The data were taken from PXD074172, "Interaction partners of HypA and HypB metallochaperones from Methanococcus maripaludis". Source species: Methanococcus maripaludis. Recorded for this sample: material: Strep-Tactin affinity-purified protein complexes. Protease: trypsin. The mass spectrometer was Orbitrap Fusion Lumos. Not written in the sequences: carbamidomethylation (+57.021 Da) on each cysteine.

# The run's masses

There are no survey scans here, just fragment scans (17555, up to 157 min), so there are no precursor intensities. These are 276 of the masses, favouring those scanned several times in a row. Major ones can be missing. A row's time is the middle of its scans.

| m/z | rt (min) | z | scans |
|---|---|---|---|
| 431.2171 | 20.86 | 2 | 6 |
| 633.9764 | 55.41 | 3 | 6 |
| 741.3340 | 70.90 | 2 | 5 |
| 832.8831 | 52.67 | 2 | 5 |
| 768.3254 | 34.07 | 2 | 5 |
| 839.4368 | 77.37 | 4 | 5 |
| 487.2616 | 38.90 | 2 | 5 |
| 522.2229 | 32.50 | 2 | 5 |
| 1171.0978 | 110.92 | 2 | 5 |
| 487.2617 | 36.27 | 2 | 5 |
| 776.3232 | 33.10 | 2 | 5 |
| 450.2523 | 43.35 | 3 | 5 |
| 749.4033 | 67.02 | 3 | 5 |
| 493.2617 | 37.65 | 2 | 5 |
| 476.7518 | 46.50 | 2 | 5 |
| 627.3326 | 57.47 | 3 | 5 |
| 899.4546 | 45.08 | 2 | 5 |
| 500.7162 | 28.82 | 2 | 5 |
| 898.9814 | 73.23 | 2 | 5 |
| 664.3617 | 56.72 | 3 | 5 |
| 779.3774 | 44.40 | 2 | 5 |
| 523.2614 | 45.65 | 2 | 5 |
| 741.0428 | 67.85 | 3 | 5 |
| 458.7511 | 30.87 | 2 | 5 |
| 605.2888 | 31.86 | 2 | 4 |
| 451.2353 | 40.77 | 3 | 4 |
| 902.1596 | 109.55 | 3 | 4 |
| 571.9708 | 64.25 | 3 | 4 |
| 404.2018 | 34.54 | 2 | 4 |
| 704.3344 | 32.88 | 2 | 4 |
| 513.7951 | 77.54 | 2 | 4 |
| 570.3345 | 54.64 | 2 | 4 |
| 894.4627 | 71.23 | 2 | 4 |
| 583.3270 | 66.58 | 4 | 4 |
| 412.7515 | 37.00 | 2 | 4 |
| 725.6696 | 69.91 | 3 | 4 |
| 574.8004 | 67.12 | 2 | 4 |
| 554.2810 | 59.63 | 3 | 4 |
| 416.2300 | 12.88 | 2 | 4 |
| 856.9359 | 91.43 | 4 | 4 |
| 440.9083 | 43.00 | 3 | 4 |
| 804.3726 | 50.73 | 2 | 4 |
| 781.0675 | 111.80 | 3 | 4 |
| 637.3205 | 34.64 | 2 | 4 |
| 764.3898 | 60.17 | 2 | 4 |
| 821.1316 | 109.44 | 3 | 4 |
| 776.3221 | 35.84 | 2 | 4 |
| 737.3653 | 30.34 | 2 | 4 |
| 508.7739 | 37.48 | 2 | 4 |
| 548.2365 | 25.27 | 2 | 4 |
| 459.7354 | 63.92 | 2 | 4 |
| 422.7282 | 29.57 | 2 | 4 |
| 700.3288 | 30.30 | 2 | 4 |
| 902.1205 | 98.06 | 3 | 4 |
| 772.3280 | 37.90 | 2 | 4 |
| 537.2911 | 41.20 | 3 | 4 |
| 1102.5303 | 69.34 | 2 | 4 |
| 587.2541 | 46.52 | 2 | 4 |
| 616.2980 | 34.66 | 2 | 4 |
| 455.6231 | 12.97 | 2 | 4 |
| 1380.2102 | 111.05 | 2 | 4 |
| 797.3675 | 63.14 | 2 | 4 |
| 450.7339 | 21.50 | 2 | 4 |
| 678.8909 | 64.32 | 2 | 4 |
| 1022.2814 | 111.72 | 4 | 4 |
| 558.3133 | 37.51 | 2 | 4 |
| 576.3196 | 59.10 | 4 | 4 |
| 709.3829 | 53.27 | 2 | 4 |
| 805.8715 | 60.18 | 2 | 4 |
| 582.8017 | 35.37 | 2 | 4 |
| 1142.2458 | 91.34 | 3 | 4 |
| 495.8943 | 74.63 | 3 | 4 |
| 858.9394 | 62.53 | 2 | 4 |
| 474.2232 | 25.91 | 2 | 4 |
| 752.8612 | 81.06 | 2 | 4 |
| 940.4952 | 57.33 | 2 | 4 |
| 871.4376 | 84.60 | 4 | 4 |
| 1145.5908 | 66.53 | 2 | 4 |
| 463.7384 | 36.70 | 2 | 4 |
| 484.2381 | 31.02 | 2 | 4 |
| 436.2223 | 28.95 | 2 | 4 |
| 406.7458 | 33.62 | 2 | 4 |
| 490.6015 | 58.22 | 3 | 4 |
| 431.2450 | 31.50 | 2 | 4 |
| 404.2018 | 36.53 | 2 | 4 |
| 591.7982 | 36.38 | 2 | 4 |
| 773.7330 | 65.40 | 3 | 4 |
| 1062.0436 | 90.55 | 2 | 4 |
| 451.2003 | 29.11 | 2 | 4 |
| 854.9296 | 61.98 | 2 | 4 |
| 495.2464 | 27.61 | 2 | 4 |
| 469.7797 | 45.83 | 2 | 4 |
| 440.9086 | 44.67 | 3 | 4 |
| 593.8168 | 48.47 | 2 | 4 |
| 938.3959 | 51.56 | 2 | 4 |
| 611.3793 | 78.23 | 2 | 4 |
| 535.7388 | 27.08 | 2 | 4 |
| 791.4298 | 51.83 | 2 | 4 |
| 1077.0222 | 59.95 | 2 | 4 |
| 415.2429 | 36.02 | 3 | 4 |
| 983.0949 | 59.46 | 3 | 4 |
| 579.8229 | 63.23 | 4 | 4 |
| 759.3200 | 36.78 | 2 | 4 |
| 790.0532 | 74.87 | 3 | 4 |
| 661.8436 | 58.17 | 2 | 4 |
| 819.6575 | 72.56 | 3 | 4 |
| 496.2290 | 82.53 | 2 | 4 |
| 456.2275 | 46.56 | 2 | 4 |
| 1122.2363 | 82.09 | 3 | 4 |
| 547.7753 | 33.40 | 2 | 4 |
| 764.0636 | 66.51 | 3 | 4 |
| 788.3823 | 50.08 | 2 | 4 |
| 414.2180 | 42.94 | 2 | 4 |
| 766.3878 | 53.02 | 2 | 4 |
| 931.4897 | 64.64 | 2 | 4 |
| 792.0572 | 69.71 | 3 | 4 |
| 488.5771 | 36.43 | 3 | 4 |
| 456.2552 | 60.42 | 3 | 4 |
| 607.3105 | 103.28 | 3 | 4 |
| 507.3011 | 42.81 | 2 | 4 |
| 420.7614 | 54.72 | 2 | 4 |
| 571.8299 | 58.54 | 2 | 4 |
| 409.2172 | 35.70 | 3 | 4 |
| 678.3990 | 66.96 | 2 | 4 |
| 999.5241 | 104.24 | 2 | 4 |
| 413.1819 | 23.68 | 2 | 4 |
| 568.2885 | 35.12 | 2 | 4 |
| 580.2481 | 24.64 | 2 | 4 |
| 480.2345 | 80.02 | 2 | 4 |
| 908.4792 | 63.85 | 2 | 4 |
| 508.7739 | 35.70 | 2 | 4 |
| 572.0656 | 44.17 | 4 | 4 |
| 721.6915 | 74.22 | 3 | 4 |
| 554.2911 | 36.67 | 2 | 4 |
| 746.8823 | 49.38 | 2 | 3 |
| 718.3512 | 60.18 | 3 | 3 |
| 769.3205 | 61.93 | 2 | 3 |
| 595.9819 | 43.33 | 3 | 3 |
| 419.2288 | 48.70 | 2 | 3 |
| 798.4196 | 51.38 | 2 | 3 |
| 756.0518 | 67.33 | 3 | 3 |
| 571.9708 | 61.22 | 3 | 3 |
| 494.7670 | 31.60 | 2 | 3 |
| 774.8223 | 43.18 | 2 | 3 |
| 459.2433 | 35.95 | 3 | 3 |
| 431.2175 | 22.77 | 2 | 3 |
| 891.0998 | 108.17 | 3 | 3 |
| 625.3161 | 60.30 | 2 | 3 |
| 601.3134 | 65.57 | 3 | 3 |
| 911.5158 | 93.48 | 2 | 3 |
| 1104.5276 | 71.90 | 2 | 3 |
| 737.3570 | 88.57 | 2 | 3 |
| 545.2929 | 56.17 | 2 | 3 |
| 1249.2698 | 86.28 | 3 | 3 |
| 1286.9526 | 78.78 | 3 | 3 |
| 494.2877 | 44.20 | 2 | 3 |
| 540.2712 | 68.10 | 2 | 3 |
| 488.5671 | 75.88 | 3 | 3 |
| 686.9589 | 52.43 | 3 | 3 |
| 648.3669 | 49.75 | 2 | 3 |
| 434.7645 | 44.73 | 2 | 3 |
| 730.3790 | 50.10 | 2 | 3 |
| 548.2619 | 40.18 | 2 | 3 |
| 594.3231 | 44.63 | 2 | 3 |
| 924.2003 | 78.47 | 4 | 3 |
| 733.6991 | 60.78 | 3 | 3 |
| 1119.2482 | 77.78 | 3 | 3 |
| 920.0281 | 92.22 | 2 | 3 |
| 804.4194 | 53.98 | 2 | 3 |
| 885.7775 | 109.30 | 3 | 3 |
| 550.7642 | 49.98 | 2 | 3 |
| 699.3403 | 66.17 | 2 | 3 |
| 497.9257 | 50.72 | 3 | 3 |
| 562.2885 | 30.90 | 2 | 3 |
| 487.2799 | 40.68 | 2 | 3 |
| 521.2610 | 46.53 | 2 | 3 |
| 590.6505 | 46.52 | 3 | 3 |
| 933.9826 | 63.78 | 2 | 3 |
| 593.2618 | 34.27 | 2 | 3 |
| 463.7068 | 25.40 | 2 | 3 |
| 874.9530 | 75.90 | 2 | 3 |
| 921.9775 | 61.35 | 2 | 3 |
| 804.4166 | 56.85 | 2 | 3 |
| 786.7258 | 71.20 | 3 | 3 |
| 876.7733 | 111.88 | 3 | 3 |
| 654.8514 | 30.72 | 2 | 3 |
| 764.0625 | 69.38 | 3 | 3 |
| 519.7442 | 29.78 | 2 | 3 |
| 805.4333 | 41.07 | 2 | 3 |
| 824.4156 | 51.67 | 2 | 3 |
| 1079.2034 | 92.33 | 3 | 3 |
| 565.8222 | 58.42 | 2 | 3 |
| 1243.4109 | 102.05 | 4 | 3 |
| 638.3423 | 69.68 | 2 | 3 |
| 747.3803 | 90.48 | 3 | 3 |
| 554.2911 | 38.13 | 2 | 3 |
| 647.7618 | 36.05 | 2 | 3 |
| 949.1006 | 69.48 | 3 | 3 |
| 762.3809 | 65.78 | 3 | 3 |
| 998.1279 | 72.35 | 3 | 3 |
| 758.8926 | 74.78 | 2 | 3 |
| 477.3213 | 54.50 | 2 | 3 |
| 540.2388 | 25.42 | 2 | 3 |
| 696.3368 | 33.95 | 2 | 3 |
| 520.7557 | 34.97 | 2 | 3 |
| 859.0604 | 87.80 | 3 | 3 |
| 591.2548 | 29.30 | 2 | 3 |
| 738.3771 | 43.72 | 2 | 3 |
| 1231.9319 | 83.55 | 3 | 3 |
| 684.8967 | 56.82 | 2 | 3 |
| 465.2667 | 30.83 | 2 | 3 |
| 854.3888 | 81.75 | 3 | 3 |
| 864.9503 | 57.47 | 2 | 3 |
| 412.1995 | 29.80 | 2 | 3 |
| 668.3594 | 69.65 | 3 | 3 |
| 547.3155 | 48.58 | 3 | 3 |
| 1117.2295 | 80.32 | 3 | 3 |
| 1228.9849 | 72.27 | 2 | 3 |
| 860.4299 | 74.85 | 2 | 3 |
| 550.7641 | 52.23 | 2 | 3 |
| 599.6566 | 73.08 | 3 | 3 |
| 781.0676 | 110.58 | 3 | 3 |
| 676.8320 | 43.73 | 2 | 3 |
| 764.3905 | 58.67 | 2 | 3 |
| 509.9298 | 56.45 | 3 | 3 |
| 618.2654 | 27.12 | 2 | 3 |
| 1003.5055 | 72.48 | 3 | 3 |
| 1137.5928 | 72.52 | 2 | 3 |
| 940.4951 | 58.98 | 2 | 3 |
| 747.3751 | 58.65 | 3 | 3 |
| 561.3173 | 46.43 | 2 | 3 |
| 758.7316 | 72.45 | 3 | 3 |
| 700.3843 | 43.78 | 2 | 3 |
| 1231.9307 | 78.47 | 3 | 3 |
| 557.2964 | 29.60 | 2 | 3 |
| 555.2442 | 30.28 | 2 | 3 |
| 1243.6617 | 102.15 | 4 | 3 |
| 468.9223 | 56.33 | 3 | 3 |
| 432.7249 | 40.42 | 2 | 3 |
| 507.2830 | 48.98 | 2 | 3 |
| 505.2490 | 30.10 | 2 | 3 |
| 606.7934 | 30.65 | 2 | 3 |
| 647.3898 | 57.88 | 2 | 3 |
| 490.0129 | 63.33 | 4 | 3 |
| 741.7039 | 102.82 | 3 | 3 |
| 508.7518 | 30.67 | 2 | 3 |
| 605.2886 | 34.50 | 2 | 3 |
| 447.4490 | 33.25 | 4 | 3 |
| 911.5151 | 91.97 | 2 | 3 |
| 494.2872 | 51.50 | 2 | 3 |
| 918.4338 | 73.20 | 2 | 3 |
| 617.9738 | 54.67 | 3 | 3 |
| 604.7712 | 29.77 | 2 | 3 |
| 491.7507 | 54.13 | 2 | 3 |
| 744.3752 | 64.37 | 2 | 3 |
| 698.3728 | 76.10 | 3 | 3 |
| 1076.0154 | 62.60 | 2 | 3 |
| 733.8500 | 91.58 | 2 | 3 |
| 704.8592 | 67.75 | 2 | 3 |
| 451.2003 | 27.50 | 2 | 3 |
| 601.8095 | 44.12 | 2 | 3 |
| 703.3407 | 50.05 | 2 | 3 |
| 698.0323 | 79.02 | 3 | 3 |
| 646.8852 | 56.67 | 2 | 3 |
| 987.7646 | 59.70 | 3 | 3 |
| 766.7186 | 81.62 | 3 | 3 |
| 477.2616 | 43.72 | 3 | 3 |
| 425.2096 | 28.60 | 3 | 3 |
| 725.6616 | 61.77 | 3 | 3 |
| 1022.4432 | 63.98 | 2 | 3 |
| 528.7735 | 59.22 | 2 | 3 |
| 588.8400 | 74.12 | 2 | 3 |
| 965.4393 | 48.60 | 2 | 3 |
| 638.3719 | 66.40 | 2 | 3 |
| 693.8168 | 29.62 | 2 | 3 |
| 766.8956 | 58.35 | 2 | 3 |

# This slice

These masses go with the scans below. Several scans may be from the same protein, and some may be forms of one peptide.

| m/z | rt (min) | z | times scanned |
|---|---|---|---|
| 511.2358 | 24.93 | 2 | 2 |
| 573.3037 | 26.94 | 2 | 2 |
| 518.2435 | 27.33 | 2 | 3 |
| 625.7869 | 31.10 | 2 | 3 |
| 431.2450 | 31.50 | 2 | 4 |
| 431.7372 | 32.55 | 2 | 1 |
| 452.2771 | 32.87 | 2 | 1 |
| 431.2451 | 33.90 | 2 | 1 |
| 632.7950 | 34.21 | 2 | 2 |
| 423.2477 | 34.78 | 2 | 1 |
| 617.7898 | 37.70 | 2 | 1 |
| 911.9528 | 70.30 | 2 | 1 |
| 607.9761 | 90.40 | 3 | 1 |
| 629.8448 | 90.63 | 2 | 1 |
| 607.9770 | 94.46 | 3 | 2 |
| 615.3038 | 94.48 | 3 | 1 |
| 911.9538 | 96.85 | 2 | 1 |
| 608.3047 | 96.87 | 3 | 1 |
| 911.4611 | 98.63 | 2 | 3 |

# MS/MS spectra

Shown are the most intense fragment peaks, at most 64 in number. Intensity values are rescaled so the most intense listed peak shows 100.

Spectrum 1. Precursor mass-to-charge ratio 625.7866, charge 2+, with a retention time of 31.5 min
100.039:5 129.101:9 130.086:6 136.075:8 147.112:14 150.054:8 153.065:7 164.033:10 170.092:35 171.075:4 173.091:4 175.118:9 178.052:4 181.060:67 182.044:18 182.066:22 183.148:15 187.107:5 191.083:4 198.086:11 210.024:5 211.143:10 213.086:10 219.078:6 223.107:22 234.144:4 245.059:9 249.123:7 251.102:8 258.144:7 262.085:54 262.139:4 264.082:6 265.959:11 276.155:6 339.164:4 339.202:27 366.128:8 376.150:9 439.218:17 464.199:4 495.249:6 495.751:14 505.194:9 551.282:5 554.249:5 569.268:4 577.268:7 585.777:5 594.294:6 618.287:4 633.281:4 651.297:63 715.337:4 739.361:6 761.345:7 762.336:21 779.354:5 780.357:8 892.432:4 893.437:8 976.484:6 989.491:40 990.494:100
Candidates:
1) NM[Oxidation]PLQPDYEK 0.99
From: Transitional endoplasmic reticulum ATPase (HNP88_000152, A0A7J9P876)
Peak assignments: 147.112 is y1 | 276.155 is y2 | 439.218 is y3 | 554.249 is y4 | 651.297 is y5 | 779.354 is y6 | 892.432 is y7 | 989.491 is y8 | 495.249 is y8^2+ | 262.085 is b2 | 129.101 is y1-H2O | 130.086 is y1-NH3 | 258.144 is y2-H2O | 633.281 is y5-H2O | 761.345 is y6-H2O | 762.336 is y6-NH3 | 198.086 is b2-CH4SO | 245.059 is b2-NH3 | 339.202 is internal PLQ | 376.150 is internal PDY | 505.194 is internal PDYE | 551.282 is internal PLQPD | 136.075 is Imm-Y

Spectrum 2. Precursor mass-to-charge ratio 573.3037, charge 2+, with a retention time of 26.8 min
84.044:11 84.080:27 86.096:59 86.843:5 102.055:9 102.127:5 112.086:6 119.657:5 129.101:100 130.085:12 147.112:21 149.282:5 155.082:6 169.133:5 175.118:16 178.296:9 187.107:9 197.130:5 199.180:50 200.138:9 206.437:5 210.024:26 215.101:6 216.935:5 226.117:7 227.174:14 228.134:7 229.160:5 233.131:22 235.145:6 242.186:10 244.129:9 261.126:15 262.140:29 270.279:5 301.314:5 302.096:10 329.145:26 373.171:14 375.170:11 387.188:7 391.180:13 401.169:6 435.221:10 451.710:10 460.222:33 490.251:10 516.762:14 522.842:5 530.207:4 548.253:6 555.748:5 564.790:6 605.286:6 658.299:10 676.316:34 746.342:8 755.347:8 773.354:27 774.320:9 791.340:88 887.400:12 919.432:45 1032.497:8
Candidates:
1) ILKDGEVEDK 0.99
From: Transitional endoplasmic reticulum ATPase (HNP88_000152, A0A7J9P876)
Peak assignments: 147.112 is y1 | 262.140 is y2 | 391.180 is y3 | 490.251 is y4 | 676.316 is y6 | 791.340 is y7 | 919.432 is y8 | 460.222 is y8^2+ | 516.762 is y9^2+ | 227.174 is b2 | 129.101 is y1-H2O | 130.085 is y1-NH3 | 244.129 is y2-H2O | 373.171 is y3-H2O | 658.299 is y6-H2O | 774.320 is y7-NH3 | 451.710 is y8-NH3^2+ | 199.180 is a2 | 564.790 is prec-NH3^2+ | 242.186 is internal LK | 302.096 is internal DGE | 401.169 is internal DGEV | 84.044 is Imm-E-H2O | 84.080 is Imm-K-NH3 | 86.096 is Imm-L/I | 102.055 is Imm-E

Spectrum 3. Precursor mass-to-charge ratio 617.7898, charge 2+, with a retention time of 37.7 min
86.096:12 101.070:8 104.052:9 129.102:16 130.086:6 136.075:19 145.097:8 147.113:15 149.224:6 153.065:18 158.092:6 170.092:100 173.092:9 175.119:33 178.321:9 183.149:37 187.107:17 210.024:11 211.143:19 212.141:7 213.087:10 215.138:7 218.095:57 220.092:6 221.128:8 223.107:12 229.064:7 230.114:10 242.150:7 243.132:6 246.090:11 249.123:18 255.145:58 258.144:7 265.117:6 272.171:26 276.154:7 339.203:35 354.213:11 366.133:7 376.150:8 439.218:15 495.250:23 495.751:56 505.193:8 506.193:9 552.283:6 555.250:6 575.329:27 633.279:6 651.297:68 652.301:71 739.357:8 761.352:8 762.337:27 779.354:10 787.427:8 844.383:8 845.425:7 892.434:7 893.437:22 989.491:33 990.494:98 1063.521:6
Against scan 1, the neutral mass is about 15.99 Da lighter. Recurring here: scan 1's y1, y2, y3, y5, y6, y7, y8 and y8^2+. Moved by the same mass: that scan's b2 to 246.090.
Candidates:
1) NMPLQPDYEK 0.99
From: Transitional endoplasmic reticulum ATPase (HNP88_000152, A0A7J9P876)
Peak assignments: 147.113 is y1 | 276.154 is y2 | 439.218 is y3 | 651.297 is y5 | 779.354 is y6 | 892.434 is y7 | 989.491 is y8 | 495.250 is y8^2+ | 246.090 is b2 | 129.102 is y1-H2O | 130.086 is y1-NH3 | 258.144 is y2-H2O | 761.352 is y6-H2O | 229.064 is b2-NH3 | 218.095 is a2 | 339.203 is internal PLQ | 376.150 is internal PDY | 505.193 is internal PDYE | 86.096 is Imm-L/I | 101.070 is Imm-Q | 104.052 is Imm-M | 136.075 is Imm-Y

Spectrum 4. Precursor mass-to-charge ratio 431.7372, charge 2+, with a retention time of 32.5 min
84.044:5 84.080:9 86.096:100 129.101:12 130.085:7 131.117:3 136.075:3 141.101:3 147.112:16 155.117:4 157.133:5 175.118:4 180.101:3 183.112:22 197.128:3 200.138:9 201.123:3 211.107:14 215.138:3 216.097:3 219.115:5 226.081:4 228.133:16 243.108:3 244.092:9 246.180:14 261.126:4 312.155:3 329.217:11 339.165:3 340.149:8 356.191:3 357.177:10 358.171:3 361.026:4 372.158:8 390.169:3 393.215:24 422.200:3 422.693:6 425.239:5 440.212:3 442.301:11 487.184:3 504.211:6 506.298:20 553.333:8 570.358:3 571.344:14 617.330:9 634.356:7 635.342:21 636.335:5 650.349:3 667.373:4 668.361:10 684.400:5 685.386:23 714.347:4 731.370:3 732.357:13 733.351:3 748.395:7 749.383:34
Candidates:
1) LNQ[Deamidated]LM[Oxidation]VK 0.99
From: Transitional endoplasmic reticulum ATPase (HNP88_000152, A0A7J9P876)
Peak assignments: 147.112 is y1 | 246.180 is y2 | 393.215 is y3 | 506.298 is y4 | 635.342 is y5 | 749.383 is y6 | 228.133 is b2 | 357.177 is b3 | 129.101 is y1-H2O | 130.085 is y1-NH3 | 329.217 is y3-CH4SO | 442.301 is y4-CH4SO | 571.344 is y5-CH4SO | 685.386 is y6-CH4SO | 732.357 is y6-NH3 | 211.107 is b2-NH3 | 339.165 is b3-H2O | 340.149 is b3-NH3 | 200.138 is a2 | 216.097 is internal NQ[Deamidated]-CO | 244.092 is internal NQ[Deamidated] | 261.126 is internal LM[Oxidation] | 390.169 is internal Q[Deamidated]LM[Oxidation] | 504.211 is internal NQ[Deamidated]LM[Oxidation] | 84.080 is Imm-K-NH3 | 86.096 is Imm-L/I

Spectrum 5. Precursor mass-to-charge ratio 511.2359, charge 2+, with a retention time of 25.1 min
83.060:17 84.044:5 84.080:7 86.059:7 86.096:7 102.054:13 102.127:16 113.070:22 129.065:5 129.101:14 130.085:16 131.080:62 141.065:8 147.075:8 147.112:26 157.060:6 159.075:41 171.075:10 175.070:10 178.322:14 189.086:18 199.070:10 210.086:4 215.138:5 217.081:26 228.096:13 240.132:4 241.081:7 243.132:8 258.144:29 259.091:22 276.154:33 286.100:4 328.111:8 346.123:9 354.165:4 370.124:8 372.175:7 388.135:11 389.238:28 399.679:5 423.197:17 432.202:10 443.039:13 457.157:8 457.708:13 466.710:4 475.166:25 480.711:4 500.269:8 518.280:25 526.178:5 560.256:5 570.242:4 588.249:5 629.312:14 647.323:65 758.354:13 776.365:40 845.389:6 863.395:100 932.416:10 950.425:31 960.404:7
Candidates:
1) ASSEEEIEK 0.99
From: Transitional endoplasmic reticulum ATPase (HNP88_000152, A0A7J9P876)
Peak assignments: 147.112 is y1 | 276.154 is y2 | 389.238 is y3 | 518.280 is y4 | 647.323 is y5 | 776.365 is y6 | 863.395 is y7 | 432.202 is y7^2+ | 950.425 is y8 | 159.075 is b2 | 129.101 is y1-H2O | 130.085 is y1-NH3 | 258.144 is y2-H2O | 500.269 is y4-H2O | 629.312 is y5-H2O | 758.354 is y6-H2O | 845.389 is y7-H2O | 423.197 is y7-H2O^2+ | 932.416 is y8-H2O | 466.710 is y8-H2O^2+ | 141.065 is b2-H2O | 228.096 is b3-H2O | 131.080 is a2 | 147.075 is internal SS-CO | 157.060 is internal SS-H2O | 175.070 is internal SS | 189.086 is internal SE-CO | 199.070 is internal SE-H2O | 215.138 is internal EI-CO | 217.081 is internal SE | 241.081 is internal EE-H2O | 243.132 is internal EI | 259.091 is internal EE | 328.111 is internal SEE-H2O | 346.123 is internal SEE | 354.165 is internal EEI-H2O | 370.124 is internal EEE-H2O | 372.175 is internal EEI | 388.135 is internal EEE | 475.166 is internal SEEE | 84.044 is Imm-E-H2O | 84.080 is Imm-K-NH3 | 86.096 is Imm-L/I | 102.054 is Imm-E

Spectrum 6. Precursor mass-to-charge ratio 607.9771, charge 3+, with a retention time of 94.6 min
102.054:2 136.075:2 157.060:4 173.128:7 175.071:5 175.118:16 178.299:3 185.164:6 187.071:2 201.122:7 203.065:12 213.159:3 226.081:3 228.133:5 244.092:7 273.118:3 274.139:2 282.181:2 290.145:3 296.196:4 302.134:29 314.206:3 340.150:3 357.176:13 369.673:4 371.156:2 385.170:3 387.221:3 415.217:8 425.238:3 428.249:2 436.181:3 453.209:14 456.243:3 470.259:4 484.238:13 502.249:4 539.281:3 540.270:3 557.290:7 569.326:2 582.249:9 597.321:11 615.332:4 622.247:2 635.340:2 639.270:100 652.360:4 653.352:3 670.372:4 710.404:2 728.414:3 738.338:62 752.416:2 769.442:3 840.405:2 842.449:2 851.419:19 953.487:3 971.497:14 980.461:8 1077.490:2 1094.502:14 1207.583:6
Candidates:
1) SDVISILNELVGEYDR 0.99
From: Transitional endoplasmic reticulum ATPase (HNP88_000152, A0A7J9P876)
Peak assignments: 175.118 is y1 | 290.145 is y2 | 453.209 is y3 | 582.249 is y4 | 639.270 is y5 | 738.338 is y6 | 369.673 is y6^2+ | 851.419 is y7 | 980.461 is y8 | 1094.502 is y9 | 1207.583 is y10 | 203.065 is b2 | 302.134 is b3 | 415.217 is b4 | 502.249 is b5 | 615.332 is b6 | 728.414 is b7 | 971.497 is b9 | 273.118 is y2-NH3 | 436.181 is y3-NH3 | 622.247 is y5-NH3 | 484.238 is b5-H2O | 597.321 is b6-H2O | 710.404 is b7-H2O | 953.487 is b9-H2O | 175.071 is a2 | 274.139 is a3 | 387.221 is a4 | 173.128 is internal IS-CO | 185.164 is internal VI-CO | 187.071 is internal GE | 201.122 is internal IS | 213.159 is internal VI | 226.081 is internal NE-H2O | 228.133 is internal LN | 244.092 is internal NE | 296.196 is internal ISI-H2O | 314.206 is internal ISI | 357.176 is internal LNE | 428.249 is internal SILN | 456.243 is internal NELV | 470.259 is internal ILNE | 102.054 is Imm-E | 136.075 is Imm-Y

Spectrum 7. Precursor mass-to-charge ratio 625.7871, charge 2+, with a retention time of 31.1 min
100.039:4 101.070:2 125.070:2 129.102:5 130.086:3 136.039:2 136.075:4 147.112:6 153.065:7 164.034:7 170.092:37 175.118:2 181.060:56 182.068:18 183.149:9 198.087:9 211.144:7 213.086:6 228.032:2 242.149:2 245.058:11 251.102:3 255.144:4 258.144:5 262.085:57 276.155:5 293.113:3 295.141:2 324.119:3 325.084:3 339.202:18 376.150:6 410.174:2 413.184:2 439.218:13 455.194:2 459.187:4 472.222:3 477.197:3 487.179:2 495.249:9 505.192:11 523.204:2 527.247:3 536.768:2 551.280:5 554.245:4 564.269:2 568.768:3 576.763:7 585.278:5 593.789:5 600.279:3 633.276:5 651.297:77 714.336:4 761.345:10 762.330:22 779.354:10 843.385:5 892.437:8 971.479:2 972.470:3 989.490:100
Same precursor as scan 1 and at about the same time. Shared peaks include that scan's y2, y3, y4, y5, y6, y7, y8 and y8^2+.
Candidates:
1) NM[Oxidation]PLQPDYEK 0.99
From: Transitional endoplasmic reticulum ATPase (HNP88_000152, A0A7J9P876)
Peak assignments: 147.112 is y1 | 276.155 is y2 | 439.218 is y3 | 554.245 is y4 | 651.297 is y5 | 779.354 is y6 | 892.437 is y7 | 989.490 is y8 | 495.249 is y8^2+ | 568.768 is y9^2+ | 262.085 is b2 | 472.222 is b4 | 600.279 is b5 | 129.102 is y1-H2O | 130.086 is y1-NH3 | 258.144 is y2-H2O | 761.345 is y6-H2O | 762.330 is y6-NH3 | 971.479 is y8-H2O | 972.470 is y8-NH3 | 536.768 is y9-CH4SO^2+ | 198.087 is b2-CH4SO | 245.058 is b2-NH3 | 295.141 is b3-CH4SO | 455.194 is b4-NH3 | 593.789 is prec-CH4SO^2+ | 183.149 is internal PL-CO | 211.144 is internal PL | 213.086 is internal PD | 242.149 is internal LQ | 293.113 is internal YE | 339.202 is internal PLQ | 376.150 is internal PDY | 505.192 is internal PDYE | 551.280 is internal PLQPD | 101.070 is Imm-Q | 136.075 is Imm-Y

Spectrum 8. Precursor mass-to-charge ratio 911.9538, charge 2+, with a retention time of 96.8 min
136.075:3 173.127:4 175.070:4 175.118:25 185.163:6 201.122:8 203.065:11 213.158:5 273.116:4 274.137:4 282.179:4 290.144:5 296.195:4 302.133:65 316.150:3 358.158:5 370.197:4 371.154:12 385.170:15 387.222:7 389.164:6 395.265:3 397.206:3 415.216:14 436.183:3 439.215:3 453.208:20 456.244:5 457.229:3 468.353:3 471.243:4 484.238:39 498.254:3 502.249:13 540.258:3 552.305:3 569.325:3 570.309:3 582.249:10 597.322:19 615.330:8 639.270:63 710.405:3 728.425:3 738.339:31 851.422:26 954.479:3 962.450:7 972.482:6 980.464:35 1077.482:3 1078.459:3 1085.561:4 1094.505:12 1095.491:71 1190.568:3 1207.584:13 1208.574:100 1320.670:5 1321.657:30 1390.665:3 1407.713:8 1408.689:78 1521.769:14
Against scan 6, this peptide measures about 0.98 Da heavier. The peaks in common include that scan's y1, y2, y3, y4, y5, y6, y7 and y8. Moved by the same mass: that scan's b9 to 972.482, y9 to 1095.491, y10 to 1208.574.
Candidates:
1) SDVISILN[Deamidated]ELVGEYDR 0.99
From: Transitional endoplasmic reticulum ATPase (HNP88_000152, A0A7J9P876)
Peak assignments: 175.118 is y1 | 290.144 is y2 | 453.208 is y3 | 582.249 is y4 | 639.270 is y5 | 738.339 is y6 | 851.422 is y7 | 980.464 is y8 | 1095.491 is y9 | 1208.574 is y10 | 1321.657 is y11 | 1408.689 is y12 | 1521.769 is y13 | 203.065 is b2 | 302.133 is b3 | 415.216 is b4 | 502.249 is b5 | 615.330 is b6 | 972.482 is b9 | 1085.561 is b10 | 273.116 is y2-NH3 | 436.183 is y3-NH3 | 962.450 is y8-H2O | 1077.482 is y9-H2O | 1078.459 is y9-NH3 | 1190.568 is y10-H2O | 397.206 is b4-H2O | 484.238 is b5-H2O | 597.322 is b6-H2O | 710.405 is b7-H2O | 954.479 is b9-H2O | 175.070 is a2 | 274.137 is a3 | 387.222 is a4 | 173.127 is internal IS-CO | 185.163 is internal VI-CO | 201.122 is internal IS | 213.158 is internal VI | 358.158 is internal LN[Deamidated]E | 457.229 is internal N[Deamidated]ELV | 471.243 is internal ILN[Deamidated]E | 136.075 is Imm-Y

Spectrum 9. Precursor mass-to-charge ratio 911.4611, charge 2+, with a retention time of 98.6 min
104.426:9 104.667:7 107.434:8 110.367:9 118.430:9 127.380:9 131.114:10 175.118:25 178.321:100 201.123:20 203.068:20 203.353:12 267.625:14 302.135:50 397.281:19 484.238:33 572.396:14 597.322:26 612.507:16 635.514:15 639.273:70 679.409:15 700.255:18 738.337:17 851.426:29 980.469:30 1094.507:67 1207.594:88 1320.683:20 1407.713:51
Same neutral mass as scan 6, in a different charge state, but 4 min later. Recurring here: scan 6's b3, y1, y5, y6, y7, y8, y9 and y10.
Candidates:
1) SDVISILNELVGEYDR 0.99
From: Transitional endoplasmic reticulum ATPase (HNP88_000152, A0A7J9P876)
Peak assignments: 175.118 is y1 | 639.273 is y5 | 738.337 is y6 | 851.426 is y7 | 980.469 is y8 | 1094.507 is y9 | 1207.594 is y10 | 1320.683 is y11 | 1407.713 is y12 | 203.068 is b2 | 302.135 is b3 | 484.238 is b5-H2O | 597.322 is b6-H2O | 201.123 is internal IS

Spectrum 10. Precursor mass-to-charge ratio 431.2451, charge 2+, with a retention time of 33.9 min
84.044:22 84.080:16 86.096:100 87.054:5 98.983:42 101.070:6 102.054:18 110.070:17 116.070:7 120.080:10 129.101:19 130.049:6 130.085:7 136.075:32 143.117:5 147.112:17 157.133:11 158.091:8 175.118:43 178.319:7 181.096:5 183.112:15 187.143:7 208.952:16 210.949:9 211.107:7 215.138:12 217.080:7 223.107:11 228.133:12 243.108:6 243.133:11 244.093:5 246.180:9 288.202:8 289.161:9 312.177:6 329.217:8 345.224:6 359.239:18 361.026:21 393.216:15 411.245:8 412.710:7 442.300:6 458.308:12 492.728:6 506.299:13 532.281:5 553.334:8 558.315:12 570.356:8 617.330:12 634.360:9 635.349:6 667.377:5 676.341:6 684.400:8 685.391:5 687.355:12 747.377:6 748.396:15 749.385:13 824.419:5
Against scan 4, the neutral mass is about 0.98 Da lighter. Recurring here: scan 4's b2, y1, y2, y3 and y4. Moved by the same mass: scan 4's y5 to 634.360, y6 to 748.396.
Candidates:
1) LNQLM[Oxidation]VK 0.99
From: Transitional endoplasmic reticulum ATPase (HNP88_000152, A0A7J9P876)
Peak assignments: 147.112 is y1 | 246.180 is y2 | 393.216 is y3 | 506.299 is y4 | 634.360 is y5 | 748.396 is y6 | 228.133 is b2 | 129.101 is y1-H2O | 130.085 is y1-NH3 | 329.217 is y3-CH4SO | 442.300 is y4-CH4SO | 570.356 is y5-CH4SO | 617.330 is y5-NH3 | 684.400 is y6-CH4SO | 211.107 is b2-NH3 | 84.044 is Imm-Q-NH3 | 84.080 is Imm-K-NH3 | 86.096 is Imm-L/I | 87.054 is Imm-N | 101.070 is Imm-Q

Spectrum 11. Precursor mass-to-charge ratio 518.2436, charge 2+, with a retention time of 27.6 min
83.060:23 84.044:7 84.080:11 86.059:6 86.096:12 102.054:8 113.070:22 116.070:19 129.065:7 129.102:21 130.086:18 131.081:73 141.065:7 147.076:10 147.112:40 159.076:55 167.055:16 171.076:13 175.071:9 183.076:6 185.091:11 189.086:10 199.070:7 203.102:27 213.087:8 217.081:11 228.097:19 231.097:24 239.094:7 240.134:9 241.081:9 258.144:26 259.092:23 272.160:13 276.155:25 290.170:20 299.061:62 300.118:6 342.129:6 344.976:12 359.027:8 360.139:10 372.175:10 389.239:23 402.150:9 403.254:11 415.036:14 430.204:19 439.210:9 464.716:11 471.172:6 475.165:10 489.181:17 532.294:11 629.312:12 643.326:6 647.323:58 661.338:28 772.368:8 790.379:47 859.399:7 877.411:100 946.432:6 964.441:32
Against scan 5, this peptide measures about 14.02 Da heavier. The peaks in common include scan 5's b2, y1, y2 and y3. Moved by the same mass, divided by the ion's charge: that scan's y4 to 532.294, y5 to 661.338, y6 to 790.379, y7 to 877.411, y7^2+ to 439.210.
Candidates:
1) ASSEEE[Methyl]IEK 0.50
2) ASSEEEIE[Methyl]K 0.30
3) anything else 0.20
These differ only in where the modification sits.
From: Transitional endoplasmic reticulum ATPase (HNP88_000152, A0A7J9P876)
Peak assignments (top candidate): 147.112 is y1 | 276.155 is y2 | 389.239 is y3 | 532.294 is y4 | 661.338 is y5 | 790.379 is y6 | 877.411 is y7 | 439.210 is y7^2+ | 964.441 is y8 | 159.076 is b2 | 129.102 is y1-H2O | 130.086 is y1-NH3 | 258.144 is y2-H2O | 643.326 is y5-H2O | 772.368 is y6-H2O | 859.399 is y7-H2O | 430.204 is y7-H2O^2+ | 946.432 is y8-H2O | 141.065 is b2-H2O | 228.097 is b3-H2O | 131.081 is a2 | 147.076 is internal SS-CO | 175.071 is internal SS | 189.086 is internal SE-CO | 199.070 is internal SE-H2O | 217.081 is internal SE | 231.097 is internal EE-CO | 241.081 is internal EE-H2O | 259.092 is internal EE | 402.150 is internal EEE[Methyl] | 489.181 is internal SEEE[Methyl] | 84.044 is Imm-E-H2O | 84.080 is Imm-K-NH3 | 86.096 is Imm-L/I | 102.054 is Imm-E

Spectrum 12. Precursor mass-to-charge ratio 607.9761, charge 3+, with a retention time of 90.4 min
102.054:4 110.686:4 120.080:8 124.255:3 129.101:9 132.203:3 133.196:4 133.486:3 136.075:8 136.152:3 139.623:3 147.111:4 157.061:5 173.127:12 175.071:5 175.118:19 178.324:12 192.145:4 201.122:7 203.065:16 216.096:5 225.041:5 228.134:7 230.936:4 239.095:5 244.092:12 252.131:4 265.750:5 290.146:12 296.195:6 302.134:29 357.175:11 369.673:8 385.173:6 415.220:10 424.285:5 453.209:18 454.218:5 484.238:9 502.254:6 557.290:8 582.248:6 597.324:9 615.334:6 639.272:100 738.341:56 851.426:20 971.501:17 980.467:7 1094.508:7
The same neutral mass as scan 9, at another charge, but 8 min earlier. Shared peaks include that scan's b2, b3, y1, y5, y6, y7, y8 and y9.
Candidates:
1) SDVISILNELVGEYDR 0.99
From: Transitional endoplasmic reticulum ATPase (HNP88_000152, A0A7J9P876)
Peak assignments: 175.118 is y1 | 290.146 is y2 | 453.209 is y3 | 582.248 is y4 | 639.272 is y5 | 738.341 is y6 | 369.673 is y6^2+ | 851.426 is y7 | 980.467 is y8 | 1094.508 is y9 | 203.065 is b2 | 302.134 is b3 | 415.220 is b4 | 502.254 is b5 | 615.334 is b6 | 971.501 is b9 | 484.238 is b5-H2O | 597.324 is b6-H2O | 175.071 is a2 | 173.127 is internal IS-CO | 201.122 is internal IS | 216.096 is internal NE-CO | 228.134 is internal LN | 244.092 is internal NE | 357.175 is internal LNE | 102.054 is Imm-E | 136.075 is Imm-Y

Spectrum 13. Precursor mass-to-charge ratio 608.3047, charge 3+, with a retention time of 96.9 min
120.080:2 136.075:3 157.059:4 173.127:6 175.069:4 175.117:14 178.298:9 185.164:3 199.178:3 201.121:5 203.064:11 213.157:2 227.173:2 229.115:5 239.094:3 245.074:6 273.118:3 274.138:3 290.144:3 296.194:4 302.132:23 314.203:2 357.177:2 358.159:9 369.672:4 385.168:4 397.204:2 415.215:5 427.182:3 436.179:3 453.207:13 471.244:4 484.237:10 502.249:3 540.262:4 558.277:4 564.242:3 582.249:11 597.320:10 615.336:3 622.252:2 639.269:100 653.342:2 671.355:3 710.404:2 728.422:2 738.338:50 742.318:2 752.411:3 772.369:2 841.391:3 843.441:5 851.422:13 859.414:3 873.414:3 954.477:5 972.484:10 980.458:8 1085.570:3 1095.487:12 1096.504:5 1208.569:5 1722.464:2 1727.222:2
Same neutral mass as scan 8, in a different charge state and at about the same time. Recurring here: scan 8's y3, y4, y5, y6, y7, y8, y9 and y10.
Candidates:
1) SDVISILN[Deamidated]ELVGEYDR 0.99
From: Transitional endoplasmic reticulum ATPase (HNP88_000152, A0A7J9P876)
Peak assignments: 175.117 is y1 | 290.144 is y2 | 453.207 is y3 | 582.249 is y4 | 639.269 is y5 | 738.338 is y6 | 369.672 is y6^2+ | 851.422 is y7 | 980.458 is y8 | 1095.487 is y9 | 1208.569 is y10 | 203.064 is b2 | 302.132 is b3 | 415.215 is b4 | 502.249 is b5 | 615.336 is b6 | 728.422 is b7 | 843.441 is b8 | 972.484 is b9 | 1085.570 is b10 | 273.118 is y2-NH3 | 436.179 is y3-NH3 | 564.242 is y4-H2O | 622.252 is y5-NH3 | 397.204 is b4-H2O | 484.237 is b5-H2O | 597.320 is b6-H2O | 710.404 is b7-H2O | 954.477 is b9-H2O | 175.069 is a2 | 274.138 is a3 | 173.127 is internal IS-CO | 185.164 is internal VI-CO | 199.178 is internal IL-CO | 201.121 is internal IS | 213.157 is internal VI | 227.173 is internal IL | 229.115 is internal LN[Deamidated] | 245.074 is internal N[Deamidated]E | 296.194 is internal ISI-H2O | 314.203 is internal ISI | 358.159 is internal LN[Deamidated]E | 471.244 is internal ILN[Deamidated]E | 136.075 is Imm-Y

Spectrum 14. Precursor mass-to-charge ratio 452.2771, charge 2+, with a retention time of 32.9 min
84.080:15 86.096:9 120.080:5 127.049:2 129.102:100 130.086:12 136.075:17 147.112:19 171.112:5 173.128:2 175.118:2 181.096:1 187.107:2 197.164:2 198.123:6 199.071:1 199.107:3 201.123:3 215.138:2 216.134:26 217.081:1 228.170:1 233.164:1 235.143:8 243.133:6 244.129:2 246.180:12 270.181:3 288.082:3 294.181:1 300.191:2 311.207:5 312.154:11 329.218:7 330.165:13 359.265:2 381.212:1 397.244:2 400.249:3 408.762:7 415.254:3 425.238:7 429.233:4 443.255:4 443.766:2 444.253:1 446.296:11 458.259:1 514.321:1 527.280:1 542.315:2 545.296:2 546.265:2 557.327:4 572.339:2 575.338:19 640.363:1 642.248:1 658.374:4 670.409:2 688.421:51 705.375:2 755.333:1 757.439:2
Candidates:
1) SKIESLVK 0.99
From: Transitional endoplasmic reticulum ATPase (HNP88_000152, A0A7J9P876)
Peak assignments: 147.112 is y1 | 246.180 is y2 | 359.265 is y3 | 446.296 is y4 | 575.338 is y5 | 688.421 is y6 | 408.762 is y7^2+ | 216.134 is b2 | 329.218 is b3 | 458.259 is b4 | 545.296 is b5 | 658.374 is b6 | 757.439 is b7 | 129.102 is y1-H2O | 130.086 is y1-NH3 | 228.170 is y2-H2O | 215.138 is y4-NH3^2+ | 557.327 is y5-H2O | 670.409 is y6-H2O | 400.249 is y7-NH3^2+ | 198.123 is b2-H2O | 199.107 is b2-NH3 | 311.207 is b3-H2O | 527.280 is b5-H2O | 640.363 is b6-H2O | 443.766 is prec-NH3^2+ | 173.128 is internal SL-CO | 199.071 is internal ES-H2O | 201.123 is internal SL | 217.081 is internal ES | 243.133 is internal IE | 300.191 is internal SLV | 312.154 is internal IES-H2O | 330.165 is internal IES | 429.233 is internal ESLV | 84.080 is Imm-K-NH3 | 86.096 is Imm-L/I

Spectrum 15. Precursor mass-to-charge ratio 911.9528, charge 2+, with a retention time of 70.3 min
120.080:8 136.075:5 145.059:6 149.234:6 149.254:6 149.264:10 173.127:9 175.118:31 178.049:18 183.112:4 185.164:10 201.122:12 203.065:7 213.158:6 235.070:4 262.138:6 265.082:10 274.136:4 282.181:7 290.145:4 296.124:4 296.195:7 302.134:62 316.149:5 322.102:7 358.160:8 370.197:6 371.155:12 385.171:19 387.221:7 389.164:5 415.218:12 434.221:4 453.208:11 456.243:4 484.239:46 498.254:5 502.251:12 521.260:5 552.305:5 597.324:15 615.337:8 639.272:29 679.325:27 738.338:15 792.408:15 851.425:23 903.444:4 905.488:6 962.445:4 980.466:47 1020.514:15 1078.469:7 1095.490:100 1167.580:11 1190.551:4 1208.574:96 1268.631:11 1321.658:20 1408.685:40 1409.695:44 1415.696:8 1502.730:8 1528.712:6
Same neutral mass as scan 13, in a different charge state, but 27 min earlier. Recurring here: scan 13's y2, y3, y5, y6, y7, y8, y9 and y10.
Candidates:
1) SDVISILN[Deamidated]ELVGEYDR 0.99
From: Transitional endoplasmic reticulum ATPase (HNP88_000152, A0A7J9P876)
Peak assignments: 175.118 is y1 | 290.145 is y2 | 453.208 is y3 | 639.272 is y5 | 738.338 is y6 | 851.425 is y7 | 980.466 is y8 | 1095.490 is y9 | 1208.574 is y10 | 1321.658 is y11 | 1408.685 is y12 | 203.065 is b2 | 302.134 is b3 | 415.218 is b4 | 502.251 is b5 | 615.337 is b6 | 962.445 is y8-H2O | 1078.469 is y9-NH3 | 484.239 is b5-H2O | 597.324 is b6-H2O | 274.136 is a3 | 387.221 is a4 | 903.444 is prec-NH3^2+ | 173.127 is internal IS-CO | 183.112 is internal IS-H2O | 185.164 is internal VI-CO | 201.122 is internal IS | 213.158 is internal VI | 358.160 is internal LN[Deamidated]E | 136.075 is Imm-Y | 1409.695 is y12 M+1

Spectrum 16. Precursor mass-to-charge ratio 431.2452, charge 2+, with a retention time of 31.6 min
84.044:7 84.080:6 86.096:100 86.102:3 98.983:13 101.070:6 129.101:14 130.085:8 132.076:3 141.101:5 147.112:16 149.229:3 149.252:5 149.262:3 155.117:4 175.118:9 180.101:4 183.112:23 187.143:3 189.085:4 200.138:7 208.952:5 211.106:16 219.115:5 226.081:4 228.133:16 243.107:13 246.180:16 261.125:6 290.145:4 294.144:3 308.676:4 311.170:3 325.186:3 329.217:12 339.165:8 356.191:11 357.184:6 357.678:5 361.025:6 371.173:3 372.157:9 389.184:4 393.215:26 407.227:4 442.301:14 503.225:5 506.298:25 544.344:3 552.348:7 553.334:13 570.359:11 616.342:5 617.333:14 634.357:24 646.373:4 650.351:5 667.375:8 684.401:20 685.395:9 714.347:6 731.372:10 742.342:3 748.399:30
Same precursor as scan 10, but 2 min earlier. Recurring here: scan 10's b2, y1, y2, y3, y4, y5 and y6.
Candidates:
1) LNQLM[Oxidation]VK 0.99
From: Transitional endoplasmic reticulum ATPase (HNP88_000152, A0A7J9P876)
Peak assignments: 147.112 is y1 | 246.180 is y2 | 393.215 is y3 | 506.298 is y4 | 634.357 is y5 | 748.399 is y6 | 228.133 is b2 | 356.191 is b3 | 129.101 is y1-H2O | 130.085 is y1-NH3 | 329.217 is y3-CH4SO | 442.301 is y4-CH4SO | 570.359 is y5-CH4SO | 617.333 is y5-NH3 | 684.401 is y6-CH4SO | 731.372 is y6-NH3 | 211.106 is b2-NH3 | 339.165 is b3-NH3 | 200.138 is a2 | 243.107 is internal NQ | 261.125 is internal LM[Oxidation] | 389.184 is internal QLM[Oxidation] | 503.225 is internal NQLM[Oxidation] | 84.044 is Imm-Q-NH3 | 84.080 is Imm-K-NH3 | 86.096 is Imm-L/I | 101.070 is Imm-Q

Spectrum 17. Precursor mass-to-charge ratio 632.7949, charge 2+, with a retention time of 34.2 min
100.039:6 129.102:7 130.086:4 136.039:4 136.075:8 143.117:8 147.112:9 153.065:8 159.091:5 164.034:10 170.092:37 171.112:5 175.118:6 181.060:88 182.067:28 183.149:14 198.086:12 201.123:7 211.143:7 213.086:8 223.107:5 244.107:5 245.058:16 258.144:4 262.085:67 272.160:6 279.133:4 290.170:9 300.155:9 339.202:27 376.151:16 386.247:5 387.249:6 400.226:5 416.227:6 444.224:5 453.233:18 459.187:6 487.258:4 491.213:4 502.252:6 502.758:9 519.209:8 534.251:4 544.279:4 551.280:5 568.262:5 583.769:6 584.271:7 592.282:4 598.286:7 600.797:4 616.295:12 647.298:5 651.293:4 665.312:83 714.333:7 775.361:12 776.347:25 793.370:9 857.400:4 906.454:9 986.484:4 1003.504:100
Relative to scan 7, this peptide measures about 14.02 Da heavier. Recurring here: that scan's b2 and y1. Moved by the same mass: that scan's y2 to 290.170, y3 to 453.233, y4 to 568.262, y5 to 665.312, y6 to 793.370.
Candidates:
1) NM[Oxidation]PLQPDYE[Methyl]K 0.90
From: Transitional endoplasmic reticulum ATPase (HNP88_000152, A0A7J9P876)
Peak assignments: 147.112 is y1 | 290.170 is y2 | 453.233 is y3 | 568.262 is y4 | 665.312 is y5 | 793.370 is y6 | 906.454 is y7 | 1003.504 is y8 | 502.252 is y8^2+ | 262.085 is b2 | 129.102 is y1-H2O | 130.086 is y1-NH3 | 272.160 is y2-H2O | 647.298 is y5-H2O | 775.361 is y6-H2O | 776.347 is y6-NH3 | 986.484 is y8-NH3 | 198.086 is b2-CH4SO | 245.058 is b2-NH3 | 600.797 is prec-CH4SO^2+ | 183.149 is internal PL-CO | 211.143 is internal PL | 213.086 is internal PD | 339.202 is internal PLQ | 376.151 is internal PDY | 519.209 is internal PDYE[Methyl] | 551.280 is internal PLQPD | 136.075 is Imm-Y

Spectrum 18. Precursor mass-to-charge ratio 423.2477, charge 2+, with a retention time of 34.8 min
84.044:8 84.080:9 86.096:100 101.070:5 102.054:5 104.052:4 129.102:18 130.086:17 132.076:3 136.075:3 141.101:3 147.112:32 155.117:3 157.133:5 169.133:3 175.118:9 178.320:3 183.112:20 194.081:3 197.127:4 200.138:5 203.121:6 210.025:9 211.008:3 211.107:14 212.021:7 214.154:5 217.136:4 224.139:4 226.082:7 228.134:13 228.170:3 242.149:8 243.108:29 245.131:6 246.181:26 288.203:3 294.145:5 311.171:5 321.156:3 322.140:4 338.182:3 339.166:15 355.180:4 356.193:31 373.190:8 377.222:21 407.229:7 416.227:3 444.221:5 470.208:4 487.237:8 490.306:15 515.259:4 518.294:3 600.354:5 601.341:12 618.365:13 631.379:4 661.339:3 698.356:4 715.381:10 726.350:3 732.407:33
Compared with scan 10, this peptide measures about 15.99 Da lighter. Recurring here: that scan's b2, y1 and y2. Shifted by that mass: scan 10's y3 to 377.222, y4 to 490.306, y5 to 618.365, y6 to 732.407.
Candidates:
1) LNQLMVK 0.99
From: Transitional endoplasmic reticulum ATPase (HNP88_000152, A0A7J9P876)
Peak assignments: 147.112 is y1 | 246.181 is y2 | 377.222 is y3 | 490.306 is y4 | 618.365 is y5 | 732.407 is y6 | 228.134 is b2 | 356.193 is b3 | 129.102 is y1-H2O | 130.086 is y1-NH3 | 228.170 is y2-H2O | 601.341 is y5-NH3 | 715.381 is y6-NH3 | 211.107 is b2-NH3 | 338.182 is b3-H2O | 339.166 is b3-NH3 | 200.138 is a2 | 214.154 is internal QL-CO | 217.136 is internal LM-CO | 242.149 is internal QL | 243.108 is internal NQ | 245.131 is internal LM | 373.190 is internal QLM | 487.237 is internal NQLM | 84.044 is Imm-Q-NH3 | 84.080 is Imm-K-NH3 | 86.096 is Imm-L/I | 101.070 is Imm-Q | 104.052 is Imm-M

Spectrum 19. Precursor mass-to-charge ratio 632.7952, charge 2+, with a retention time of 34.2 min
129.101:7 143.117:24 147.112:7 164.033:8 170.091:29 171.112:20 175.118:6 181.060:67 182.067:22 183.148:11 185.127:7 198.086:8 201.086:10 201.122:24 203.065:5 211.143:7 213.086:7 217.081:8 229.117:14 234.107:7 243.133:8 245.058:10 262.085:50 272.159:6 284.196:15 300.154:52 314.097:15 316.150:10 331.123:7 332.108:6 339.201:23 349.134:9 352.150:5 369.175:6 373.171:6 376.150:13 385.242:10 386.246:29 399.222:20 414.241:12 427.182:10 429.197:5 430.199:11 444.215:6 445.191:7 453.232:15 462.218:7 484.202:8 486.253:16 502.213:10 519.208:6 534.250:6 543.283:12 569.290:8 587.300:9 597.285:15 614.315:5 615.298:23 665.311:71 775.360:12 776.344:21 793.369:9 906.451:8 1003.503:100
The same precursor as scan 17 and at about the same time. Recurring here: scan 17's b2, y1, y3, y5, y6, y7 and y8.
Candidates:
1) NM[Oxidation]PLQPDYE[Methyl]K 0.90
From: Transitional endoplasmic reticulum ATPase (HNP88_000152, A0A7J9P876)
Peak assignments: 147.112 is y1 | 453.232 is y3 | 665.311 is y5 | 793.369 is y6 | 906.451 is y7 | 1003.503 is y8 | 262.085 is b2 | 129.101 is y1-H2O | 272.159 is y2-H2O | 775.360 is y6-H2O | 776.344 is y6-NH3 | 198.086 is b2-CH4SO | 245.058 is b2-NH3 | 339.201 is internal PLQ | 376.150 is internal PDY | 519.208 is internal PDYE[Methyl]

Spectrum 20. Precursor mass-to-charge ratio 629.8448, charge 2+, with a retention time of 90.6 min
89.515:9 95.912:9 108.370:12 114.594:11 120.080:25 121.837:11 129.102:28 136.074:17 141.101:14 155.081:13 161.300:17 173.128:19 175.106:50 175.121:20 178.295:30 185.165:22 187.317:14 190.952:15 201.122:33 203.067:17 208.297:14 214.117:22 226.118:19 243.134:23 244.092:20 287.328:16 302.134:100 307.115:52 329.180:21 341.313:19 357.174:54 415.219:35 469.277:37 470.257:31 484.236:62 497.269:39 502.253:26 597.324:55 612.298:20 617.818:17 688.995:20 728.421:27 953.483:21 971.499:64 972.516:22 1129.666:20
Relative to scan 12, this peptide measures about 563.23 Da lighter. Recurring here: scan 12's b2, b3, b4, b5 and b9. Shifted by that mass: scan 12's y6 to 175.106 (y2 here).
Candidates:
1) SDVISILNELVG 0.99
From: Transitional endoplasmic reticulum ATPase (HNP88_000152, A0A7J9P876)
Peak assignments: 175.106 is y2 | 203.067 is b2 | 302.134 is b3 | 415.219 is b4 | 502.253 is b5 | 728.421 is b7 | 971.499 is b9 | 484.236 is b5-H2O | 597.324 is b6-H2O | 953.483 is b9-H2O | 357.174 is internal LNE

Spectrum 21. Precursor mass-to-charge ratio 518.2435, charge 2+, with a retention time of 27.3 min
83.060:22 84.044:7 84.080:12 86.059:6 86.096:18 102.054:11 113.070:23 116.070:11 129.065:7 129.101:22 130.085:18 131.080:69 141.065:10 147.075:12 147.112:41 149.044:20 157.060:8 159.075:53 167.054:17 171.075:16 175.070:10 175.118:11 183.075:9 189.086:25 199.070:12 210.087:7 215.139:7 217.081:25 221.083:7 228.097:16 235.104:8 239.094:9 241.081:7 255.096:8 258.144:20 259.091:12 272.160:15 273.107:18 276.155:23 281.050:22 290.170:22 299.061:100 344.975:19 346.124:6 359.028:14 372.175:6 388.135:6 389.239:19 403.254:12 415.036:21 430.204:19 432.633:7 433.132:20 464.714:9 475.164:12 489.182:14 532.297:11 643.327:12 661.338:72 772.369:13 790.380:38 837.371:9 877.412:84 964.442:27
Against scan 5, this peptide measures about 14.02 Da heavier. Recurring here: that scan's b2, y1, y2 and y3. Moved by the same mass: scan 5's y4 to 532.297, y5 to 661.338, y6 to 790.380, y7 to 877.412, y8 to 964.442.
Candidates:
1) ASSEEE[Methyl]IEK 0.50
2) ASSEEEIE[Methyl]K 0.35
3) anything else 0.15
These differ only in where the modification sits.
From: Transitional endoplasmic reticulum ATPase (HNP88_000152, A0A7J9P876)
Peak assignments (top candidate): 147.112 is y1 | 276.155 is y2 | 389.239 is y3 | 532.297 is y4 | 661.338 is y5 | 790.380 is y6 | 877.412 is y7 | 964.442 is y8 | 159.075 is b2 | 129.101 is y1-H2O | 130.085 is y1-NH3 | 258.144 is y2-H2O | 643.327 is y5-H2O | 772.369 is y6-H2O | 430.204 is y7-H2O^2+ | 141.065 is b2-H2O | 228.097 is b3-H2O | 131.080 is a2 | 147.075 is internal SS-CO | 157.060 is internal SS-H2O | 175.070 is internal SS | 189.086 is internal SE-CO | 199.070 is internal SE-H2O | 217.081 is internal SE | 241.081 is internal EE-H2O | 255.096 is internal EE[Methyl]-H2O | 259.091 is internal EE | 273.107 is internal EE[Methyl] | 346.124 is internal SEE | 489.182 is internal SEEE[Methyl] | 84.044 is Imm-E-H2O | 84.080 is Imm-K-NH3 | 86.096 is Imm-L/I | 102.054 is Imm-E

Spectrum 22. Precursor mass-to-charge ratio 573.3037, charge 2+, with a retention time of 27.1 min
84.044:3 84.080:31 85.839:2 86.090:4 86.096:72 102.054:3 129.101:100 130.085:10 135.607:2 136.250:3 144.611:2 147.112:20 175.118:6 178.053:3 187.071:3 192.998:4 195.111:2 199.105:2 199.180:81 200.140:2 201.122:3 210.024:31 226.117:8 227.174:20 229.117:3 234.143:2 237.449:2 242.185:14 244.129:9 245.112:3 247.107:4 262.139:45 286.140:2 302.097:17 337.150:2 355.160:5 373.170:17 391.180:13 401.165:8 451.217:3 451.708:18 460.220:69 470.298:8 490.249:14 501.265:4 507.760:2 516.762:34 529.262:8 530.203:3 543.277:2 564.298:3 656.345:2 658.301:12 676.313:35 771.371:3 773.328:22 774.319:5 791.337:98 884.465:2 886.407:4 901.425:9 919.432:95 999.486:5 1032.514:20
Same precursor as scan 2 and at about the same time. Shared peaks include scan 2's y2, y3, y4, y6, y7, y8, y8^2+ and y9^2+.
Candidates:
1) ILKDGEVEDK 0.99
From: Transitional endoplasmic reticulum ATPase (HNP88_000152, A0A7J9P876)
Peak assignments: 147.112 is y1 | 262.139 is y2 | 391.180 is y3 | 490.249 is y4 | 676.313 is y6 | 791.337 is y7 | 919.432 is y8 | 460.220 is y8^2+ | 1032.514 is y9 | 516.762 is y9^2+ | 227.174 is b2 | 470.298 is b4 | 884.465 is b8 | 999.486 is b9 | 129.101 is y1-H2O | 130.085 is y1-NH3 | 244.129 is y2-H2O | 245.112 is y2-NH3 | 373.170 is y3-H2O | 658.301 is y6-H2O | 773.328 is y7-H2O | 774.319 is y7-NH3 | 901.425 is y8-H2O | 451.217 is y8-H2O^2+ | 451.708 is y8-NH3^2+ | 507.760 is y9-H2O^2+ | 199.180 is a2 | 564.298 is prec-H2O^2+ | 187.071 is internal GE | 201.122 is internal EV-CO | 229.117 is internal EV | 242.185 is internal LK | 286.140 is internal GEV | 302.097 is internal DGE | 401.165 is internal DGEV | 84.044 is Imm-E-H2O | 84.080 is Imm-K-NH3 | 86.096 is Imm-L/I | 102.054 is Imm-E

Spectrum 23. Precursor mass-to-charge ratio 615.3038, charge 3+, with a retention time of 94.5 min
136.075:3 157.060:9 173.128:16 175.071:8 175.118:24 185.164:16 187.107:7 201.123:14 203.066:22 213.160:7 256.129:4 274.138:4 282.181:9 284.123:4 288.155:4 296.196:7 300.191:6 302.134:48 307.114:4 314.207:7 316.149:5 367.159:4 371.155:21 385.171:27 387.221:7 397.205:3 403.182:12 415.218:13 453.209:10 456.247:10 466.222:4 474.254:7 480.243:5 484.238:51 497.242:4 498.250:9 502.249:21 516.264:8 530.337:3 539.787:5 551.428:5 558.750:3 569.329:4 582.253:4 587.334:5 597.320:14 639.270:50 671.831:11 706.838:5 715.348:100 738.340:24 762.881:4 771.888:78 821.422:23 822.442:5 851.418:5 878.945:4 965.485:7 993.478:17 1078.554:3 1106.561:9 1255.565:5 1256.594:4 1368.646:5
Against scan 6, the neutral mass is about 21.98 Da heavier. Recurring here: that scan's b4, b5, y1, y3, y4, y5, y6 and y7. Shifted by that mass: scan 6's b9 to 993.478.
Candidates:
1) SDVISILNELVGEYDR with a sodium ion in place of a proton (+21.982 Da); the site is not settled 0.90
From: Transitional endoplasmic reticulum ATPase (HNP88_000152, A0A7J9P876)
Peak assignments: 175.118 is y1 | 453.209 is y3 | 582.253 is y4 | 639.270 is y5 | 738.340 is y6 | 851.418 is y7 | 558.750 is y9^2+ | 671.831 is y11^2+ | 715.348 is y12^2+ | 771.888 is y13^2+ | 821.422 is y14^2+ | 878.945 is y15^2+ | 203.066 is b2 | 302.134 is b3 | 415.218 is b4 | 502.249 is b5 | 993.478 is b9 | 1106.561 is b10 | 706.838 is y12-NH3^2+ | 762.881 is y13-H2O^2+ | 284.123 is b3-H2O | 397.205 is b4-H2O | 484.238 is b5-H2O | 597.320 is b6-H2O | 175.071 is a2 | 274.138 is a3 | 387.221 is a4 | 474.254 is a5 | 965.485 is a9 | 173.128 is internal IS-CO | 185.164 is internal VI-CO | 201.123 is internal IS | 213.160 is internal VI | 282.181 is internal VIS-H2O | 296.196 is internal ISI-H2O | 300.191 is internal VIS | 314.207 is internal ISI | 136.075 is Imm-Y

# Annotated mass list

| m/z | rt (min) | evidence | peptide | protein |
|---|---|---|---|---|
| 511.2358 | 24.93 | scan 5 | ASSEEEIEK | Transitional endoplasmic reticulum ATPase (A0A7J9P876) |
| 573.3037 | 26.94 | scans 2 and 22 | ILKDGEVEDK | Transitional endoplasmic reticulum ATPase (A0A7J9P876) |
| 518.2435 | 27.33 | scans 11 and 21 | ASSEEE[Methyl]IEK (site uncertain) | Transitional endoplasmic reticulum ATPase (A0A7J9P876) |
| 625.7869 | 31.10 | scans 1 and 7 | NM[Oxidation]PLQPDYEK | Transitional endoplasmic reticulum ATPase (A0A7J9P876) |
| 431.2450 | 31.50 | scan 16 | LNQLM[Oxidation]VK | Transitional endoplasmic reticulum ATPase (A0A7J9P876) |
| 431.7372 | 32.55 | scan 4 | LNQ[Deamidated]LM[Oxidation]VK | Transitional endoplasmic reticulum ATPase (A0A7J9P876) |
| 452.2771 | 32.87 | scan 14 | SKIESLVK | Transitional endoplasmic reticulum ATPase (A0A7J9P876) |
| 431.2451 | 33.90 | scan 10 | LNQLM[Oxidation]VK | Transitional endoplasmic reticulum ATPase (A0A7J9P876) |
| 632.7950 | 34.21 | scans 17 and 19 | NM[Oxidation]PLQPDYE[Methyl]K | Transitional endoplasmic reticulum ATPase (A0A7J9P876) |
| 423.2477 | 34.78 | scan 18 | LNQLMVK | Transitional endoplasmic reticulum ATPase (A0A7J9P876) |
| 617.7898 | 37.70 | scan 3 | NMPLQPDYEK | Transitional endoplasmic reticulum ATPase (A0A7J9P876) |
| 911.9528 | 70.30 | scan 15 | SDVISILN[Deamidated]ELVGEYDR | Transitional endoplasmic reticulum ATPase (A0A7J9P876) |
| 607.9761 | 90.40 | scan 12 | SDVISILNELVGEYDR | Transitional endoplasmic reticulum ATPase (A0A7J9P876) |
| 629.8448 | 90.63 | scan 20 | SDVISILNELVG | Transitional endoplasmic reticulum ATPase (A0A7J9P876) |
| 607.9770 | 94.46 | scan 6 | SDVISILNELVGEYDR | Transitional endoplasmic reticulum ATPase (A0A7J9P876) |
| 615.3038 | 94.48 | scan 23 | SDVISILNELVGEYDR and a sodium ion in place of a proton (+21.982 Da), position not fixed by the fragments | Transitional endoplasmic reticulum ATPase (A0A7J9P876) |
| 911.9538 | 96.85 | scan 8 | SDVISILN[Deamidated]ELVGEYDR | Transitional endoplasmic reticulum ATPase (A0A7J9P876) |
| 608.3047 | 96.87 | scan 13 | SDVISILN[Deamidated]ELVGEYDR | Transitional endoplasmic reticulum ATPase (A0A7J9P876) |
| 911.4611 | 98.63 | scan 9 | SDVISILNELVGEYDR | Transitional endoplasmic reticulum ATPase (A0A7J9P876) |

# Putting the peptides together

- Scans 1, 2, 3, 4, 5, 6, 7, 8, 9, 10, 11, 12, 13, 14, 15, 16, 17, 18, 19, 20, 21, 22 and 23: 7 peptides of Transitional endoplasmic reticulum ATPase (HNP88_000152, A0A7J9P876). These scans cover residues 360-393, 398-416 and 421-427 of its 788 residues.